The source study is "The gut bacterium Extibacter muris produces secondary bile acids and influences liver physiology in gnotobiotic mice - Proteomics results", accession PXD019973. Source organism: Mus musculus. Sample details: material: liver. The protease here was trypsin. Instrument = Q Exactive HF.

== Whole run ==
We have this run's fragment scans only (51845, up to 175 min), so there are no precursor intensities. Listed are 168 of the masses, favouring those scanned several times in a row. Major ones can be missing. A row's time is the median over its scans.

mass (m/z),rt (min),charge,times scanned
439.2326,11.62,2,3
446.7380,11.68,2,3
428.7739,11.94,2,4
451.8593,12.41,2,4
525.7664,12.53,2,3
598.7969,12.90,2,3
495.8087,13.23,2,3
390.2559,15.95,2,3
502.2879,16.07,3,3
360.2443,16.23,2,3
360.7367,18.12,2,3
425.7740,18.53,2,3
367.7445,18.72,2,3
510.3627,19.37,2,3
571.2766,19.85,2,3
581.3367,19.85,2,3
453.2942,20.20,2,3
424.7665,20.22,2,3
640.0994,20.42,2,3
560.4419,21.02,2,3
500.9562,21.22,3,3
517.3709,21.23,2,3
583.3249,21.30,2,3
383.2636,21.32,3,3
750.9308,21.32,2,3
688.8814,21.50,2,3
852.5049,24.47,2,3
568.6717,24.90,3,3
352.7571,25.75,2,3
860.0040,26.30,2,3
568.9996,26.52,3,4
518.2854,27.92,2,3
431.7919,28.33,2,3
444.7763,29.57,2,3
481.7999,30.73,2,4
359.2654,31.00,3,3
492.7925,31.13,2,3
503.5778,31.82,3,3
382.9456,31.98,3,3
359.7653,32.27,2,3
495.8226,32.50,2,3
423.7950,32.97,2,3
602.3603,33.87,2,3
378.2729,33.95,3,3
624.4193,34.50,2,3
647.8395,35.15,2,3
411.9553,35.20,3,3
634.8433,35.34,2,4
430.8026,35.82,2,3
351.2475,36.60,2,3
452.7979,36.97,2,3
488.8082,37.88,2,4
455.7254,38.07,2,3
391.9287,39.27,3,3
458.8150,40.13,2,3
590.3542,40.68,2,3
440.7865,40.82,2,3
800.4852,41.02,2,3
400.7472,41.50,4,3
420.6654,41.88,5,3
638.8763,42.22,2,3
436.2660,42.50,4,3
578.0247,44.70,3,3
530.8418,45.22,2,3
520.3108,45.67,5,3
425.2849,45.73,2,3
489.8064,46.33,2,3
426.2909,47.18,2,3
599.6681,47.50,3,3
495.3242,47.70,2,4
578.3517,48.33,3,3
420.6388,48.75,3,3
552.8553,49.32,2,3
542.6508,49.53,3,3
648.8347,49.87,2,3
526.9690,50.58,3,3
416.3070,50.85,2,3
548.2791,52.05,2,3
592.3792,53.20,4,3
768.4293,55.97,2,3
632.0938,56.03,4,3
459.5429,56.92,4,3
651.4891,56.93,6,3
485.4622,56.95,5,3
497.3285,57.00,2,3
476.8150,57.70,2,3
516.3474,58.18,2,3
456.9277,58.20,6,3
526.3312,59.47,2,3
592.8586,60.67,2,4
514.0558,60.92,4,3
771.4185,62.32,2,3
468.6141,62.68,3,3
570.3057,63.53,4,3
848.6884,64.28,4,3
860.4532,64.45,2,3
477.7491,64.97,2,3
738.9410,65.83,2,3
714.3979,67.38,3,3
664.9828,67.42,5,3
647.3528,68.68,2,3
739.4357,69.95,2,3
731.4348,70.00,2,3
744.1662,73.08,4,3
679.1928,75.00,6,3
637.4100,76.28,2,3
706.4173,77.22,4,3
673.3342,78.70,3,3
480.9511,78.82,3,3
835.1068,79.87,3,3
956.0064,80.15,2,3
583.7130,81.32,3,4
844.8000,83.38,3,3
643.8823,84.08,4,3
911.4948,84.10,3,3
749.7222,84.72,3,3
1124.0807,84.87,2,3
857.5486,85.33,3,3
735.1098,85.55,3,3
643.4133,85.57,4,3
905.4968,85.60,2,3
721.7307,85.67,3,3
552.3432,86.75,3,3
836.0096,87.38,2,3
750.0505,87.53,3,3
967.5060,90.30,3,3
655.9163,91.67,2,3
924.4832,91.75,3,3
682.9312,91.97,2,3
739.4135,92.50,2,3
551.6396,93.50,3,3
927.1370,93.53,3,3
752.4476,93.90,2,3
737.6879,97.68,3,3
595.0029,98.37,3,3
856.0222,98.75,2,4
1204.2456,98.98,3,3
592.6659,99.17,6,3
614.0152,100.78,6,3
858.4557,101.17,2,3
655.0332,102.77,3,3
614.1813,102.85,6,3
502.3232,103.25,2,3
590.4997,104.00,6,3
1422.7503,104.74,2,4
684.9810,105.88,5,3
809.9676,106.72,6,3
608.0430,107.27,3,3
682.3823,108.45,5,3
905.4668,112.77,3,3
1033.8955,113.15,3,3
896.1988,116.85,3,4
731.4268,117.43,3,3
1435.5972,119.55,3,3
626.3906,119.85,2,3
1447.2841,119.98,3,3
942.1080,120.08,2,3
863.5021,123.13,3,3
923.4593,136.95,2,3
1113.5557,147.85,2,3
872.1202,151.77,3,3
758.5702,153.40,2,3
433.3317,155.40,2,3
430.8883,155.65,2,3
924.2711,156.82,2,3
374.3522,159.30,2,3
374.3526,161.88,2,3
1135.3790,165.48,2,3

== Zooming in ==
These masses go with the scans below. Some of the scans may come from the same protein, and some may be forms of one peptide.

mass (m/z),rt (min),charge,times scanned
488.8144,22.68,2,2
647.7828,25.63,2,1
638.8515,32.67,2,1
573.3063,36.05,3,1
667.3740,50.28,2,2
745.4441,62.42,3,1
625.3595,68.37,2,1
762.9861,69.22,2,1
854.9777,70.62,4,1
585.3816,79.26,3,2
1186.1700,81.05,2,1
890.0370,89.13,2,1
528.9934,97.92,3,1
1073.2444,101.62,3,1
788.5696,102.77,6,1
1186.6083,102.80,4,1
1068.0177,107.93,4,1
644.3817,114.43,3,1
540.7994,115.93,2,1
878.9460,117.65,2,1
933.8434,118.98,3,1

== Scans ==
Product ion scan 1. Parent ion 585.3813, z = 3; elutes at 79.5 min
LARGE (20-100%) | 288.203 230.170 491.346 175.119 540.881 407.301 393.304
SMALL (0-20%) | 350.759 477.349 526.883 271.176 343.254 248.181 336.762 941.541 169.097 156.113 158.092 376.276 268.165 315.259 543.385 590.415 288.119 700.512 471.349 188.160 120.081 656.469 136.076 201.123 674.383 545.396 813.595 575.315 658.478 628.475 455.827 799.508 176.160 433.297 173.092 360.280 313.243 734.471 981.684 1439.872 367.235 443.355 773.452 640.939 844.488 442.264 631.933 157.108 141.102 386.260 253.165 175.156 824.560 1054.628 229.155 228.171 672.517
Suggested sequence: [TMT6plex]-LK[TMT6plex]LPAVVTADLR (99%)
Protein: Electron transfer flavoprotein subunit beta (Etfb, Q9DCW4)
Marked peaks: y2 (288.203); tag ion (230.170); b5++ (491.346); y1 (175.119); b6++ (540.881); b3++ (407.301); b2++ (350.759); y2-NH3 (271.176); b1 (343.254); y9 (941.541); PA internal (169.097); y1-NH3 (158.092); PAV internal (268.165); a1 (315.259); b7++ (590.415); TAD internal (288.119); b2 (700.512); K[TMT6plex]L internal (471.349); VT internal (201.123); y6 (674.383); b3 (813.595); y5 (575.315); b4++ (455.827); TA internal (173.092); b5 (981.684); PAVV internal (367.235); K[TMT6plex]L-CO internal (443.355); y7 (773.452); b8++ (640.939); y8 (844.488); b8-H2O++ (631.933); y1-H2O (157.108); PA-CO internal (141.102); y10 (1054.628); a2 (672.517)

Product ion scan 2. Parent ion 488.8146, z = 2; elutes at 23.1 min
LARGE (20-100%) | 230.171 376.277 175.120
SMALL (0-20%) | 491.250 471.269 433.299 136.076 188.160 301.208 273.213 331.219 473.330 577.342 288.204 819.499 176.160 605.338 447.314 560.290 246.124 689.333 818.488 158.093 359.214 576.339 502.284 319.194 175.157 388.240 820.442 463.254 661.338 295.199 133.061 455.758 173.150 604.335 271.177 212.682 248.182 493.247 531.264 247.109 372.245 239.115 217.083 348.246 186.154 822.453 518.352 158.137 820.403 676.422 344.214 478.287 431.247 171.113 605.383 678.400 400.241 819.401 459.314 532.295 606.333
Suggested sequence: [TMT6plex]-AAAFVLR (30%)
Protein: Sperm-associated antigen 6 (Spag6, Q9JLI7), if the peptide is right
Marked peaks: tag ion (230.171); y1 (175.120); b1 (301.208); a1 (273.213); y2 (288.204); y1-NH3 (158.093); y2-NH3 (271.177); b2 (372.245); y6 (676.422); y5 (605.383)

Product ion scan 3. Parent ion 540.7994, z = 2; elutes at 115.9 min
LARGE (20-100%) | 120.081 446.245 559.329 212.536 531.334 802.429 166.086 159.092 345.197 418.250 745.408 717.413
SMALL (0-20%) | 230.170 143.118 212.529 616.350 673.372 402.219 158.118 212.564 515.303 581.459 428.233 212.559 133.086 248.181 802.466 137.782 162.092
Suggested sequence: [TMT6plex]-DTLWGLF (99%)
Protein: Mitochondrial antiviral-signaling protein (Mavs, Q8VCF0)
Marked peaks: Imm-F (120.081); b2 (446.245); b3 (559.329); a3 (531.334); b5 (802.429); y1 (166.086); Imm-W (159.092); b1 (345.197); a2 (418.250); b4 (745.408); a4 (717.413); tag ion (230.170); b2-H2O (428.233)

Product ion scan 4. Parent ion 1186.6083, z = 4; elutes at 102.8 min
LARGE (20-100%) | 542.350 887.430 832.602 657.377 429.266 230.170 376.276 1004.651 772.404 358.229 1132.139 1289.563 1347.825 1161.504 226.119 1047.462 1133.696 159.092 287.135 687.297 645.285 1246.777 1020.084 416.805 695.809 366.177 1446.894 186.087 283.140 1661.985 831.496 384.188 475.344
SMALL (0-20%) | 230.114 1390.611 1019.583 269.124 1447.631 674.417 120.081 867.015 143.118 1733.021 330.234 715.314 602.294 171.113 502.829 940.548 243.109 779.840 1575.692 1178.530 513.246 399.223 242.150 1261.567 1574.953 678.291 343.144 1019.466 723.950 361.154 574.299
Suggested sequence: [TMT6plex]-QAIDDDC[Carbamidomethyl]NQTGQM[Oxidation]TAGLLDWPQGTFASQVTLEGDK[TMT6plex]VK[TMT6plex] as its M+2 isotope (85%)
Protein: Electron transfer flavoprotein subunit beta (Etfb, Q9DCW4)
Marked peaks: b3 (542.350); b6 (887.430); y3 (832.602); b4 (657.377); b2 (429.266); tag ion (230.170); y1 (376.276); y5 (1004.651); b5 (772.404); b1 (358.229); y17++ (1132.139); b9 (1289.563); y8 (1347.825); b8 (1161.504); PQ internal (226.119); b7 (1047.462); y6 (1133.696); Imm-W (159.092); QTG internal (287.135); y7 (1246.777); y15++ M+1 (1020.084); y3++ (416.805); y9 (1446.894); GQ internal (186.087); PQG internal (283.140); y11 (1661.985); y11++ (831.496); PQGT internal (384.188); y2 (475.344); QT internal (230.114); b10 (1390.611); y15++ (1019.583); QTG-H2O internal (269.124); b11 (1447.631); y8++ (674.417); Imm-F (120.081); y12++ (867.015); GL-CO internal (143.118); y12 (1733.021); a1 (330.234); PQGTFA internal (602.294); GL internal (171.113); y5++ (502.829); y13++ (940.548); NQ internal (243.109); b12 (1575.692); GLLD internal (399.223); AGL internal (242.150); a9 (1261.567); y10 (1574.953); a7 (1019.466); y9++ (723.950)

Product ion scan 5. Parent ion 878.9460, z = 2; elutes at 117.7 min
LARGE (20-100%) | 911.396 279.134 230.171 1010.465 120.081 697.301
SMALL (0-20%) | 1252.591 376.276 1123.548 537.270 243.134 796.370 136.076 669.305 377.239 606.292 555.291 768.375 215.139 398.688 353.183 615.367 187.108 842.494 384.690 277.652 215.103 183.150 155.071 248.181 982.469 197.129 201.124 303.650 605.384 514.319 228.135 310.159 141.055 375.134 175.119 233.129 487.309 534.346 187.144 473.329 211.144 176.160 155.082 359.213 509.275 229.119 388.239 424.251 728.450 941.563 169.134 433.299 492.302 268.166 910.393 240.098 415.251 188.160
Suggested sequence: [TMT6plex]-FC[Carbamidomethyl]C[Carbamidomethyl]VDVLEILPY (99%)
Protein: Mitochondrial antiviral-signaling protein (Mavs, Q8VCF0)
Marked peaks: b5 (911.396); y2 (279.134); tag ion (230.171); b6 (1010.465); Imm-F (120.081); b3 (697.301); b8 (1252.591); b7 (1123.548); b2 (537.270); LE internal (243.134); b4 (796.370); Imm-Y (136.076); a3 (669.305); b1 (377.239); a4 (768.375); LE-CO internal (215.139); VD-CO internal (187.108); VD internal (215.103); LP-CO internal (183.150); a6 (982.469); C[Carbamidomethyl]VD internal (375.134); LP internal (211.144); a2 (509.275)

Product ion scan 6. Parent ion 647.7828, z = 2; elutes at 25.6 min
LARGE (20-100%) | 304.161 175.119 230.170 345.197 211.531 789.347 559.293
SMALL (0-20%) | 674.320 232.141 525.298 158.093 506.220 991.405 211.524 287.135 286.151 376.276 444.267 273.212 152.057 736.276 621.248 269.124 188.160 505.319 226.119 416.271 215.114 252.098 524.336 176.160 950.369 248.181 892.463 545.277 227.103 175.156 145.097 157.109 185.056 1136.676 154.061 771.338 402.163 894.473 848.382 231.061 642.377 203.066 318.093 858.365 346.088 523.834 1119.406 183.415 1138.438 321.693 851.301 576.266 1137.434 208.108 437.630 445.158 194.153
Suggested sequence: [TMT6plex]-DVDDDSDER (99%)
Protein: ATP-binding cassette sub-family F member 1 (Abcf1, Q6P542)
Marked peaks: y2 (304.161); y1 (175.119); tag ion (230.170); b1 (345.197); b5 (789.347); b3 (559.293); b4 (674.320); y1-NH3 (158.093); y4 (506.220); b7 (991.405); y2-NH3 (287.135); y2-H2O (286.151); b2 (444.267); y6 (736.276); y5 (621.248); a2 (416.271); y8 (950.369); y1-H2O (157.109); DS-H2O internal (185.056); b5-H2O (771.338); y3-NH3 (402.163); DD internal (231.061); DS internal (203.066); DDS internal (318.093); b6-H2O (858.365); DDD internal (346.088); y7 (851.301); VDDD internal (445.158)

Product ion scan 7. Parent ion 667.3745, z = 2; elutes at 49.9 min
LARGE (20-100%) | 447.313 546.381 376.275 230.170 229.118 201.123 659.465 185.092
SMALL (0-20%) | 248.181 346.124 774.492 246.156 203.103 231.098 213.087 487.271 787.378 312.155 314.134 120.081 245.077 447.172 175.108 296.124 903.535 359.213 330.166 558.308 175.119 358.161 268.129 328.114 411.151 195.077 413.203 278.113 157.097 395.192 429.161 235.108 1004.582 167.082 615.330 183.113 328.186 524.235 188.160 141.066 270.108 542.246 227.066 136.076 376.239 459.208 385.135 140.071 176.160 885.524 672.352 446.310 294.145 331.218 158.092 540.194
Suggested sequence: VETTEDLVAK[TMT6plex] (99%)
Protein: Electron transfer flavoprotein subunit beta (Etfb, Q9DCW4)
Marked peaks: y2 (447.313); y3 (546.381); y1 (376.275); tag ion (230.170); b2 (229.118); a2 (201.123); y4 (659.465); TT-H2O internal (185.092); TED internal (346.124); y5 (774.492); TT internal (203.103); ET internal (231.098); ET-H2O internal (213.087); b3-H2O (312.155); ED internal (245.077); TTED internal (447.172); TT-CO internal (175.108); y6 (903.535); b3 (330.166); EDL internal (358.161); TED-H2O internal (328.114); b4-H2O (413.203); y7 (1004.582); DLV internal (328.186); b5-H2O (542.246); ED-H2O internal (227.066); TEDL internal (459.208); y6-H2O (885.524)

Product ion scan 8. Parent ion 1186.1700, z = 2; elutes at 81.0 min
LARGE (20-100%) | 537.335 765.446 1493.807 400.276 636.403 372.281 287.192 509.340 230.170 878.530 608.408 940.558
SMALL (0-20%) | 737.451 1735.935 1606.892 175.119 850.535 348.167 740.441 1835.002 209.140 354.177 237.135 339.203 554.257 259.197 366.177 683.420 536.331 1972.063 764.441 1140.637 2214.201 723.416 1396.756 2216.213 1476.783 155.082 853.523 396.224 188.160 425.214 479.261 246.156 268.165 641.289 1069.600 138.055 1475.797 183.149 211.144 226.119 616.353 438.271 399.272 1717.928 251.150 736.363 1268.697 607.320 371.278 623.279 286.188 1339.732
Suggested sequence: [TMT6plex]-GIHVEIPGAQAESLGPLQVAR (99%)
Protein: Electron transfer flavoprotein subunit beta (Etfb, Q9DCW4)
Marked peaks: b3 (537.335); b5 (765.446); y15 (1493.807); b2 (400.276); b4 (636.403); a2 (372.281); b1 (287.192); a3 (509.340); tag ion (230.170); b6 (878.530); a4 (608.408); y9 (940.558); a5 (737.451); y17 (1735.935); y16 (1606.892); y1 (175.119); a6 (850.535); HVE-H2O internal (348.167); y7 (740.441); y18 (1835.002); HV-CO internal (209.140); PGAQ internal (354.177); HV internal (237.135); PLQ internal (339.203); PGAQAE internal (554.257); a1 (259.197); HVE internal (366.177); y6 (683.420); y19 (1972.063); y11 (1140.637); y7-NH3 (723.416); y14 (1396.756); y15-NH3 (1476.783); PG internal (155.082); y8 (853.523); GPLQ internal (396.224); PGAQA internal (425.214); IHVE internal (479.261); y2 (246.156); IPG internal (268.165); y10 (1069.600); y15-H2O (1475.797); IP-CO internal (183.149); IP internal (211.144); PGA internal (226.119); b10++ (616.353); PLQV internal (438.271); y17-H2O (1717.928); IH internal (251.150); y12 (1268.697); y13 (1339.732)

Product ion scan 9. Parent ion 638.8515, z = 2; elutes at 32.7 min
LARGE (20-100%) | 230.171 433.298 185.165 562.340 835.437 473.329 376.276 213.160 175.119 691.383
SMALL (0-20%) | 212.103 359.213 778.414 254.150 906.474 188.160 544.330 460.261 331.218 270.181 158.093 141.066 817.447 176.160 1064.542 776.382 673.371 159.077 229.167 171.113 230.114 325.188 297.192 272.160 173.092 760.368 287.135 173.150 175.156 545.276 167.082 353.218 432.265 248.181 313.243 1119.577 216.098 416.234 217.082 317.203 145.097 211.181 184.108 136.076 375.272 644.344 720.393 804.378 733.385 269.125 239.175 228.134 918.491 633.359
Suggested sequence: [TMT6plex]-ETPSC[Carbamidomethyl]PK[TMT6plex] (85%)
Protein: Mitochondrial antiviral-signaling protein (Mavs, Q8VCF0)
Marked peaks: tag ion (230.171); y2 (473.329); y1 (376.276); b1 (359.213); b2 (460.261); a1 (331.218); y5 (817.447); a5 (776.382); a2 (432.265); b4 (644.344); y4 (720.393); b5 (804.378); y6 (918.491); y3 (633.359)

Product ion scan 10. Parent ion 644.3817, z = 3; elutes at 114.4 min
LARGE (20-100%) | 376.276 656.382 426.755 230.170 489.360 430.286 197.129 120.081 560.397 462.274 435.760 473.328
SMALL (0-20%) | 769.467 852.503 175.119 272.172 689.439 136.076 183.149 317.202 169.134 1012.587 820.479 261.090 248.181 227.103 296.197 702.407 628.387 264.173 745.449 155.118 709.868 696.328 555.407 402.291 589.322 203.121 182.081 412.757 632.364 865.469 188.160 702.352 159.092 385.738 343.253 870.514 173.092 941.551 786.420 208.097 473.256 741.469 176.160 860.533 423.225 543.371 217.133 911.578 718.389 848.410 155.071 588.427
Suggested sequence: [TMT6plex]-SLPEITAAVMEALK[TMT6plex] (99%)
Protein: Probable gluconokinase (Idnk, Q8R0J8)
Marked peaks: y1 (376.276); b4 (656.382); tag ion (230.170); y2 (489.360); b2 (430.286); y3 (560.397); b5 (769.467); b6-H2O (852.503); y4 (689.439); b1 (317.202); b8 (1012.587); y5 (820.479); ME internal (261.090); PE internal (227.103); a4 (628.387); a2 (402.291); b6 (870.514); TA internal (173.092); b7 (941.551); a5 (741.469); y3-NH3 (543.371)

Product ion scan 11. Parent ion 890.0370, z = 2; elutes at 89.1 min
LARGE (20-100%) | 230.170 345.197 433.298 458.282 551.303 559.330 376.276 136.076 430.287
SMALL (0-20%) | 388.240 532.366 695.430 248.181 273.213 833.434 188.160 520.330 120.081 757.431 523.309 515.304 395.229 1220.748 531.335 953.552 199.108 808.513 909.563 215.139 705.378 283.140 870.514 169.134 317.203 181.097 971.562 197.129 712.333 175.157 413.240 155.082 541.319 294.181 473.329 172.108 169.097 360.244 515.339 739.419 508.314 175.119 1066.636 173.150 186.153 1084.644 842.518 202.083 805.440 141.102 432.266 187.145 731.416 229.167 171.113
Suggested sequence: [TMT6plex]-DITPTLTLYVGK[TMT6plex] (99%)
Protein: Haptoglobin (Hp, Q61646)
Marked peaks: tag ion (230.170); b1 (345.197); y2 (433.298); b2 (458.282); b3 (559.330); y1 (376.276); Imm-Y (136.076); a2 (430.287); y3 (532.366); y4 (695.430); b5 (757.431); y9 (1220.748); a3 (531.335); b7-H2O (953.552); TP internal (199.108); y5 (808.513); y6 (909.563); IT internal (215.139); b6 (870.514); a1 (317.203); TP-H2O internal (181.097); b7 (971.562); IT-H2O internal (197.129); ITPT internal (413.240); b3-H2O (541.319); y3-NH3 (515.339); b5-H2O (739.419); b8-H2O (1066.636); b8 (1084.644); a6 (842.518); IT-CO internal (187.145); TP-CO internal (171.113)

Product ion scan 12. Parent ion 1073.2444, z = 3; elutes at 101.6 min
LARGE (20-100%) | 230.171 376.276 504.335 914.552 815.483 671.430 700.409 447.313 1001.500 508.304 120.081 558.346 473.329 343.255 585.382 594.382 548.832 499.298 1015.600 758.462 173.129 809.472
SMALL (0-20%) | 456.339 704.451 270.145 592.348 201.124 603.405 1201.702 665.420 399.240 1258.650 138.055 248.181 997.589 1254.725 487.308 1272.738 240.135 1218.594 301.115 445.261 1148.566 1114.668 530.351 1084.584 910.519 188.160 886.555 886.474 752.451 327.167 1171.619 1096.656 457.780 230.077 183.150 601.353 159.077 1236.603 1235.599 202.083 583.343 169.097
Suggested sequence: [TMT6plex]-TNLLSGVTVSALSADTSLSSSSTGSAFAK[TMT6plex] (99%)
Protein: Mitochondrial antiviral-signaling protein (Mavs, Q8VCF0)
Marked peaks: tag ion (230.171); y1 (376.276); b7 (914.552); b6 (815.483); b4 (671.430); y2 (447.313); Imm-F (120.081); b3 (558.346); y3 (594.382); b8 (1015.600); b5 (758.462); LS-CO internal (173.129); y6 (809.472); LS internal (201.124); b10 (1201.702); y4 (665.420); y11 (1258.650); b8-H2O (997.589); b11-H2O (1254.725); b11 (1272.738); b2 (445.261); b9 (1114.668); a3 (530.351); y9 (1084.584); y7 (910.519); a7 (886.555); y5 (752.451); y10 (1171.619); b9-H2O (1096.656); SA internal (159.077)

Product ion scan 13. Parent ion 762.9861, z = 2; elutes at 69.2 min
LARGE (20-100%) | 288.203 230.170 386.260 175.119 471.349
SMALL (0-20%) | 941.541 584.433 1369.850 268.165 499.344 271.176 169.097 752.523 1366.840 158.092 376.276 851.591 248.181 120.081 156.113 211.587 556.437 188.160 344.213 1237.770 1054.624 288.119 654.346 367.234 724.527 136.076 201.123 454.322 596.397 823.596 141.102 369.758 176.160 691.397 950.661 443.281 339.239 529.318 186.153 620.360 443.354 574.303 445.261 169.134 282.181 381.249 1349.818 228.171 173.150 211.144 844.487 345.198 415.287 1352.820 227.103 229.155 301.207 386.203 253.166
Compared with scan 1, this peptide measures about 229.16 Da lighter. Recurring here: that scan's y1, y2, y8, y9 and y10. Shifted by that mass: scan 1's b2 to 471.349, b3 to 584.433, b5 to 752.523.
Suggested sequence: LK[TMT6plex]LPAVVTADLR (99%)
Protein: Electron transfer flavoprotein subunit beta (Etfb, Q9DCW4)
Marked peaks: y2 (288.203); tag ion (230.170); y1 (175.119); b2 (471.349); y9 (941.541); b3 (584.433); PAV internal (268.165); y2-NH3 (271.176); PA internal (169.097); b5 (752.523); y1-NH3 (158.092); b6 (851.591); a3 (556.437); b10 (1237.770); y10 (1054.624); TAD internal (288.119); PAVV internal (367.234); a5 (724.527); VT internal (201.123); b2-NH3 (454.322); a6 (823.596); PA-CO internal (141.102); b7 (950.661); a2 (443.354); LPA internal (282.181); LPAV internal (381.249); LP internal (211.144); y8 (844.487); y3-NH3 (386.203)

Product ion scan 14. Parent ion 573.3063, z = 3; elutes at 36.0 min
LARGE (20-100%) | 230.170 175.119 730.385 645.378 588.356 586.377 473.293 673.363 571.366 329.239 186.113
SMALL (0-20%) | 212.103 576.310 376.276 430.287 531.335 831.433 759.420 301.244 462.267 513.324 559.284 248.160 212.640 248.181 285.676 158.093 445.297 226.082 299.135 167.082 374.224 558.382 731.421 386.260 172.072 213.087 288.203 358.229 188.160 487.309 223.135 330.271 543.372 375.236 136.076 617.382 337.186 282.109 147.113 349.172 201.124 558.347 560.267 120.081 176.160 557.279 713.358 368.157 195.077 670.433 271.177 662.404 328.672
Suggested sequence: [TMT6plex]-VTTGGNQTGPNSSIR (99%)
Protein: Mitochondrial antiviral-signaling protein (Mavs, Q8VCF0)
Marked peaks: tag ion (230.170); y1 (175.119); y7 (730.385); b5 (645.378); b4 (588.356); y6 (673.363); b1 (329.239); PN internal (212.103); y5 (576.310); b2 (430.287); b3 (531.335); y8 (831.433); b6 (759.420); a1 (301.244); y4 (462.267); b3-H2O (513.324); y5-NH3 (559.284); y1-NH3 (158.093); PNS internal (299.135); a6 (731.421); GN internal (172.072); y2 (288.203); y3 (375.236); a5 (617.382); y6++ (337.186); SI internal (201.124); y7-NH3 (713.358); y2-NH3 (271.177); y6-NH3++ (328.672)

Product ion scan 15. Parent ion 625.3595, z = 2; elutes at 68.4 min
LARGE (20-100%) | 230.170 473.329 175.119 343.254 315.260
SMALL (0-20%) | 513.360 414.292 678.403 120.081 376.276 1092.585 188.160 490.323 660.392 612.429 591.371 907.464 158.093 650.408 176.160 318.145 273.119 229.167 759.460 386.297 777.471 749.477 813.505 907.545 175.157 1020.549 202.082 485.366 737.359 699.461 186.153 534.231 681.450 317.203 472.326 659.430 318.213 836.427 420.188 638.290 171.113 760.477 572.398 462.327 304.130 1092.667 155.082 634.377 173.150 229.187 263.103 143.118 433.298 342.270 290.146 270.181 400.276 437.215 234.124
Suggested sequence: [TMT6plex]-LAVVSNFDR (99%)
Protein: Haloacid dehalogenase-like hydrolase domain-containing protein 3 (Hdhd3, Q9CYW4)
Marked peaks: tag ion (230.170); y1 (175.119); b1 (343.254); a1 (315.260); b3 (513.360); b2 (414.292); Imm-F (120.081); b4 (612.429); y8 (907.464); y1-NH3 (158.093); y2-NH3 (273.119); a2 (386.297); b6 (813.505); a3 (485.366); y6 (737.359); b5 (699.461); y4-NH3 (534.231); b5-H2O (681.450); y7 (836.427); y3-NH3 (420.188); y5 (638.290); y2 (290.146); AVV internal (270.181); y3 (437.215)
Another precursor seems to contribute: [TMT6plex]-IFTSVPK[TMT6plex] (2+), giving y1 (376.276); y2 (473.329); b2 (490.323); y3 (572.398); b3 (591.371); y4 (659.430); b4 (678.403); y5 (760.477); b5 (777.471); y6 (907.545)

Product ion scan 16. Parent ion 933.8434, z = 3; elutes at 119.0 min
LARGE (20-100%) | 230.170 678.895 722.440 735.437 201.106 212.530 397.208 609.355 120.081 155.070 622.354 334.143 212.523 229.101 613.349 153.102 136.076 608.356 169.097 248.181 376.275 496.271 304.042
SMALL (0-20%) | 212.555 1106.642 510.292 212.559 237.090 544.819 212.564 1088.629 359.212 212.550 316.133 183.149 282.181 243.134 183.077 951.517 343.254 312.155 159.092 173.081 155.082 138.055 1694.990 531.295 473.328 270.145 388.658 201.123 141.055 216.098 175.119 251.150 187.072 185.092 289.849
Suggested sequence: [TMT6plex]-EHILPSLSHLLPALDLLEASSPMS (90%)
Protein: Haloacid dehalogenase-like hydrolase domain-containing protein 3 (Hdhd3, Q9CYW4)
Marked peaks: tag ion (230.170); b10++ (678.895); b4 (722.440); b11++ (735.437); PALD internal (397.208); b3 (609.355); b9++ (622.354); y3 (334.143); b9-H2O++ (613.349); b2 (496.271); b8 (1106.642); PALDL internal (510.292); y2 (237.090); b8-H2O++ (544.819); b8-H2O (1088.629); b1 (359.212); y3-H2O (316.133); LPA internal (282.181)

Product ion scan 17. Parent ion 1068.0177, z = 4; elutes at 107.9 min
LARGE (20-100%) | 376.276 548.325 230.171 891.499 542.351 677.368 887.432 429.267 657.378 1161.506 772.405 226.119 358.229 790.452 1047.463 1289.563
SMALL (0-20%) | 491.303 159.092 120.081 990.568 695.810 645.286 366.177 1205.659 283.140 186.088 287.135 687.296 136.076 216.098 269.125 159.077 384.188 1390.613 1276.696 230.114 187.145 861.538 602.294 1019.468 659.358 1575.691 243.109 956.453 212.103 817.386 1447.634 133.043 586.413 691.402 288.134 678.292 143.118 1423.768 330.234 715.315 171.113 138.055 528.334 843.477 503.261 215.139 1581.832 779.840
Suggested sequence: [TMT6plex]-QAIDDDC[Carbamidomethyl]NQTGQMTAGLLDWPQGTFASQVTLEGDK[TMT6plex] (99%)
Protein: Electron transfer flavoprotein subunit beta (Etfb, Q9DCW4)
Marked peaks: y1 (376.276); y3 (548.325); tag ion (230.171); y6 (891.499); b3 (542.351); y4 (677.368); b6 (887.432); b2 (429.267); b4 (657.378); b8 (1161.506); b5 (772.405); PQ internal (226.119); b1 (358.229); y5 (790.452); b7 (1047.463); b9 (1289.563); y2 (491.303); Imm-W (159.092); Imm-F (120.081); y7 (990.568); y9 (1205.659); PQG internal (283.140); GQ internal (186.088); QTG internal (287.135); SQ internal (216.098); QTG-H2O internal (269.125); TG internal (159.077); PQGT internal (384.188); b10 (1390.613); y10 (1276.696); QT internal (230.114); TL-CO internal (187.145); PQGTFA internal (602.294); a7 (1019.468); y4-H2O (659.358); b12 (1575.691); NQ internal (243.109); QT-H2O internal (212.103); b11 (1447.634); Imm-C(cam) (133.043); GL-CO internal (143.118); y11 (1423.768); a1 (330.234); GL internal (171.113); TL internal (215.139); y13 (1581.832)

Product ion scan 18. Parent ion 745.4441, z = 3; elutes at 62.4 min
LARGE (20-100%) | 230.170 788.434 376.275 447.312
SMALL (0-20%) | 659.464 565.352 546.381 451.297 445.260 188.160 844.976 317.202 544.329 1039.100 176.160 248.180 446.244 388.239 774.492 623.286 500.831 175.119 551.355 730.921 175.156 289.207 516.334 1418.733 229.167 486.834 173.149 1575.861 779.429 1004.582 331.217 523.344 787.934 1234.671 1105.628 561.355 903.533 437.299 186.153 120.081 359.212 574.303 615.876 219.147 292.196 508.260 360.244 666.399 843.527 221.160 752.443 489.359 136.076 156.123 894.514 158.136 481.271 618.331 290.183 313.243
Compared with scan 7, this peptide measures about 900.58 Da heavier. The peaks in common include scan 7's y1, y2, y3, y4, y5, y6 and y7.
Suggested sequence: [TMT6plex]-SAGVK[TMT6plex]VETTEDLVAK[TMT6plex] (99%)
Protein: Electron transfer flavoprotein subunit beta (Etfb, Q9DCW4)
Marked peaks: tag ion (230.170); b11++ (788.434); y1 (376.275); y2 (447.312); y4 (659.464); b7++ (565.352); y3 (546.381); b5++ (451.297); b3 (445.260); b12++ (844.976); b1 (317.202); b4 (544.329); b2 (388.239); y5 (774.492); b6++ (500.831); b10++ (730.921); a1 (289.207); a4 (516.334); b11 (1575.861); b11-H2O++ (779.429); y7 (1004.582); y9 (1234.671); y8 (1105.628); y6 (903.533); b8++ (615.876); a2 (360.244); b9++ (666.399); b13++ (894.514)

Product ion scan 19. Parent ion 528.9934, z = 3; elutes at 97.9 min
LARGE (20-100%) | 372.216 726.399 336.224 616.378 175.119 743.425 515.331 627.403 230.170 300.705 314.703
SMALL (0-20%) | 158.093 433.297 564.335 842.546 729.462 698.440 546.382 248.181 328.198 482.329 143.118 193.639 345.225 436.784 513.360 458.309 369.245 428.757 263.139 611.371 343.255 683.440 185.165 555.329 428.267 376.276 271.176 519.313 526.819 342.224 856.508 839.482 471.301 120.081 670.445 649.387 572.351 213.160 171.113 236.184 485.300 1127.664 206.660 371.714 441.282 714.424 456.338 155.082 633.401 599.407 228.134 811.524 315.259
Suggested sequence: [TMT6plex]-RLEDILTGLGLR (99%)
Protein: Haloacid dehalogenase-like hydrolase domain-containing protein 3 (Hdhd3, Q9CYW4)
Marked peaks: b4++ (372.216); b4-NH3 (726.399); y6 (616.378); y1 (175.119); b4 (743.425); y5 (515.331); tag ion (230.170); b3++ (314.703); y1-NH3 (158.093); b8++ (564.335); y8 (842.546); y7 (729.462); y3-NH3 (328.198); b2-NH3 (482.329); GL-CO internal (143.118); b1++ (193.639); y3 (345.225); y4 (458.309); b5++ (428.757); b3-NH3 (611.371); b8-H2O++ (555.329); y2-NH3 (271.176); b7-H2O++ (526.819); b5 (856.508); b5-NH3 (839.482); b10++ (649.387); GL internal (171.113); b6++ (485.300); b8 (1127.664); y4-NH3 (441.282); GLG internal (228.134)
Another precursor seems to contribute: [TMT6plex]-LLGNAIVIVLGHHLGK[TMT6plex] (4+), giving y1 (376.276); y2 (433.297); b2 (456.338); b3 (513.360); y3 (546.382); b4 (627.403); y4 (683.440); b5 (698.440); b6 (811.524)

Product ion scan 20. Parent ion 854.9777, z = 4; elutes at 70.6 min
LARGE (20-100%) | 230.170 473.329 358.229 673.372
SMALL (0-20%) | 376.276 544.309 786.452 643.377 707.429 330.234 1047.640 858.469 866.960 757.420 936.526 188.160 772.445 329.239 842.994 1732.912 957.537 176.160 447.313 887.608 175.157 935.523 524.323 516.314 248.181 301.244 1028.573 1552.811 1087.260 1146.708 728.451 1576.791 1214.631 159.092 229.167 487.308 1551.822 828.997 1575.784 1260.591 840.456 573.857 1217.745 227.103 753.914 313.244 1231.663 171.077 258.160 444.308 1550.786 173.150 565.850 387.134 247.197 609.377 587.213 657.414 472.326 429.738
Suggested sequence: [TMT6plex]-QWVNTVAGEK[TMT6plex]LPEC[Carbamidomethyl]EAVC[Carbamidomethyl]GK[TMT6plex]PK[TMT6plex] (99%)
Protein: Haptoglobin (Hp, Q61646)
Marked peaks: tag ion (230.170); y2 (473.329); b1 (358.229); y1 (376.276); b2 (544.309); b10++ (786.452); b3 (643.377); a1 (330.234); y5 (1047.640); b5 (858.469); y11++ (866.960); b4 (757.420); b11++ (842.994); y11 (1732.912); b6 (957.537); y4 (887.608); y5++ (524.323); a2 (516.314); b7 (1028.573); y6 (1146.708); b9 (1214.631); Imm-W (159.092); EK[TMT6plex] internal (487.308); b5-H2O (840.456); y6++ (573.857); y7 (1217.745); PE internal (227.103); y9++ (753.914); y4++ (444.308); PEC[Carbamidomethyl] internal (387.134); y7++ (609.377); PEC[Carbamidomethyl]EA internal (587.213); GEK[TMT6plex]L internal (657.414)

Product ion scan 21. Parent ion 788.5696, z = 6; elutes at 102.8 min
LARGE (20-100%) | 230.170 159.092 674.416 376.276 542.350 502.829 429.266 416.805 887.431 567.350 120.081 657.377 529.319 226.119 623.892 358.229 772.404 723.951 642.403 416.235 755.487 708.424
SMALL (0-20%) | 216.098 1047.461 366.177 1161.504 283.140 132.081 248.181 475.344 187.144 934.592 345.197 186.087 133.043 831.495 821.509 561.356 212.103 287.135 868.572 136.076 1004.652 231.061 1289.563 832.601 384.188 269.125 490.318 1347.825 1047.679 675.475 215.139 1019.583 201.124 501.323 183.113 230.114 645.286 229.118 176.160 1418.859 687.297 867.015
Suggested sequence: [TMT6plex]-QAIDDDC[Carbamidomethyl]NQTGQMTAGLLDWPQGTFASQVTLEGDK[TMT6plex]VK[TMT6plex] as its M+1 isotope (95%)
Protein: Electron transfer flavoprotein subunit beta (Etfb, Q9DCW4)
Marked peaks: tag ion (230.170); Imm-W (159.092); y8++ (674.416); y1 (376.276); b3 (542.350); y5++ (502.829); b2 (429.266); y3++ (416.805); b6 (887.431); y6++ (567.350); Imm-F (120.081); b4 (657.377); PQ internal (226.119); y7++ (623.892); b1 (358.229); b5 (772.404); y9++ (723.951); SQ internal (216.098); b7 (1047.461); b8 (1161.504); PQG internal (283.140); y2 (475.344); TL-CO internal (187.144); GQ internal (186.087); Imm-C(cam) (133.043); y11++ (831.495); QT-H2O internal (212.103); QTG internal (287.135); y5 (1004.652); DD internal (231.061); b9 (1289.563); y3 (832.601); PQGT internal (384.188); QTG-H2O internal (269.125); y8 (1347.825); TL internal (215.139); y15++ (1019.583); VT internal (201.124); VT-H2O internal (183.113); QT internal (230.114); ID internal (229.118); y12++ (867.015)

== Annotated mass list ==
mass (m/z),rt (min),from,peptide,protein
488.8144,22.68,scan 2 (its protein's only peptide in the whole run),[TMT6plex]-AAAFVLR (only a guess),"Spag6, if the peptide is right (rests on one peptide)"
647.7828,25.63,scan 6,[TMT6plex]-DVDDDSDER,Abcf1
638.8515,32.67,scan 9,[TMT6plex]-ETPSC[Carbamidomethyl]PK[TMT6plex],Mavs
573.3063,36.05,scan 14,[TMT6plex]-VTTGGNQTGPNSSIR,Mavs
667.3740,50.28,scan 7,VETTEDLVAK[TMT6plex],Etfb
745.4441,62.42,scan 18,[TMT6plex]-SAGVK[TMT6plex]VETTEDLVAK[TMT6plex],Etfb
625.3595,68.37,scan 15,[TMT6plex]-LAVVSNFDR,Hdhd3
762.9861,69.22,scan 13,LK[TMT6plex]LPAVVTADLR,Etfb
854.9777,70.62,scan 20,[TMT6plex]-QWVNTVAGEK[TMT6plex]LPEC[Carbamidomethyl]EAVC[Carbamidomethyl]GK[TMT6plex]PK[TMT6plex],Hp
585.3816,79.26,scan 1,[TMT6plex]-LK[TMT6plex]LPAVVTADLR,Etfb
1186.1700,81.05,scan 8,[TMT6plex]-GIHVEIPGAQAESLGPLQVAR,Etfb
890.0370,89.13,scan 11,[TMT6plex]-DITPTLTLYVGK[TMT6plex],Hp
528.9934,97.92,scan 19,[TMT6plex]-RLEDILTGLGLR,Hdhd3
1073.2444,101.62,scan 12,[TMT6plex]-TNLLSGVTVSALSADTSLSSSSTGSAFAK[TMT6plex],Mavs
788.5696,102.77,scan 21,[TMT6plex]-QAIDDDC[Carbamidomethyl]NQTGQMTAGLLDWPQGTFASQVTLEGDK[TMT6plex]VK[TMT6plex] as its M+1 isotope,Etfb
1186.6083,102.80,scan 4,[TMT6plex]-QAIDDDC[Carbamidomethyl]NQTGQM[Oxidation]TAGLLDWPQGTFASQVTLEGDK[TMT6plex]VK[TMT6plex] as its M+2 isotope,Etfb
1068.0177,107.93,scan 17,[TMT6plex]-QAIDDDC[Carbamidomethyl]NQTGQMTAGLLDWPQGTFASQVTLEGDK[TMT6plex],Etfb
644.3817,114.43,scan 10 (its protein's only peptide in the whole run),[TMT6plex]-SLPEITAAVMEALK[TMT6plex],Idnk (rests on one peptide)
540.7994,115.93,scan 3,[TMT6plex]-DTLWGLF,Mavs
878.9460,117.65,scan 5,[TMT6plex]-FC[Carbamidomethyl]C[Carbamidomethyl]VDVLEILPY,Mavs
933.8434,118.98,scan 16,[TMT6plex]-EHILPSLSHLLPALDLLEASSPMS,Hdhd3

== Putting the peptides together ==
- Scans 1, 4, 7, 8, 13, 17, 18 and 21: 6 peptides of Electron transfer flavoprotein subunit beta (Etfb, Q9DCW4). These scans cover residues 86-106, 125-161, 175-186 and 234-248 of its 255 residues.
- Scans 3, 5, 9, 12 and 14: 5 peptides of Mitochondrial antiviral-signaling protein (Mavs, Q8VCF0). These scans cover residues 19-30, 53-59, 136-142, 235-263 and 372-386 of its 503 residues.
- Scans 11 and 20: 2 peptides of Haptoglobin (Hp, Q61646). These scans cover residues 73-94 and 157-168 of its 347 residues.
- Scans 15, 16 and 19: 3 peptides of Haloacid dehalogenase-like hydrolase domain-containing protein 3 (Hdhd3, Q9CYW4). These scans cover residues 131-151 and 228-251 of its 251 residues.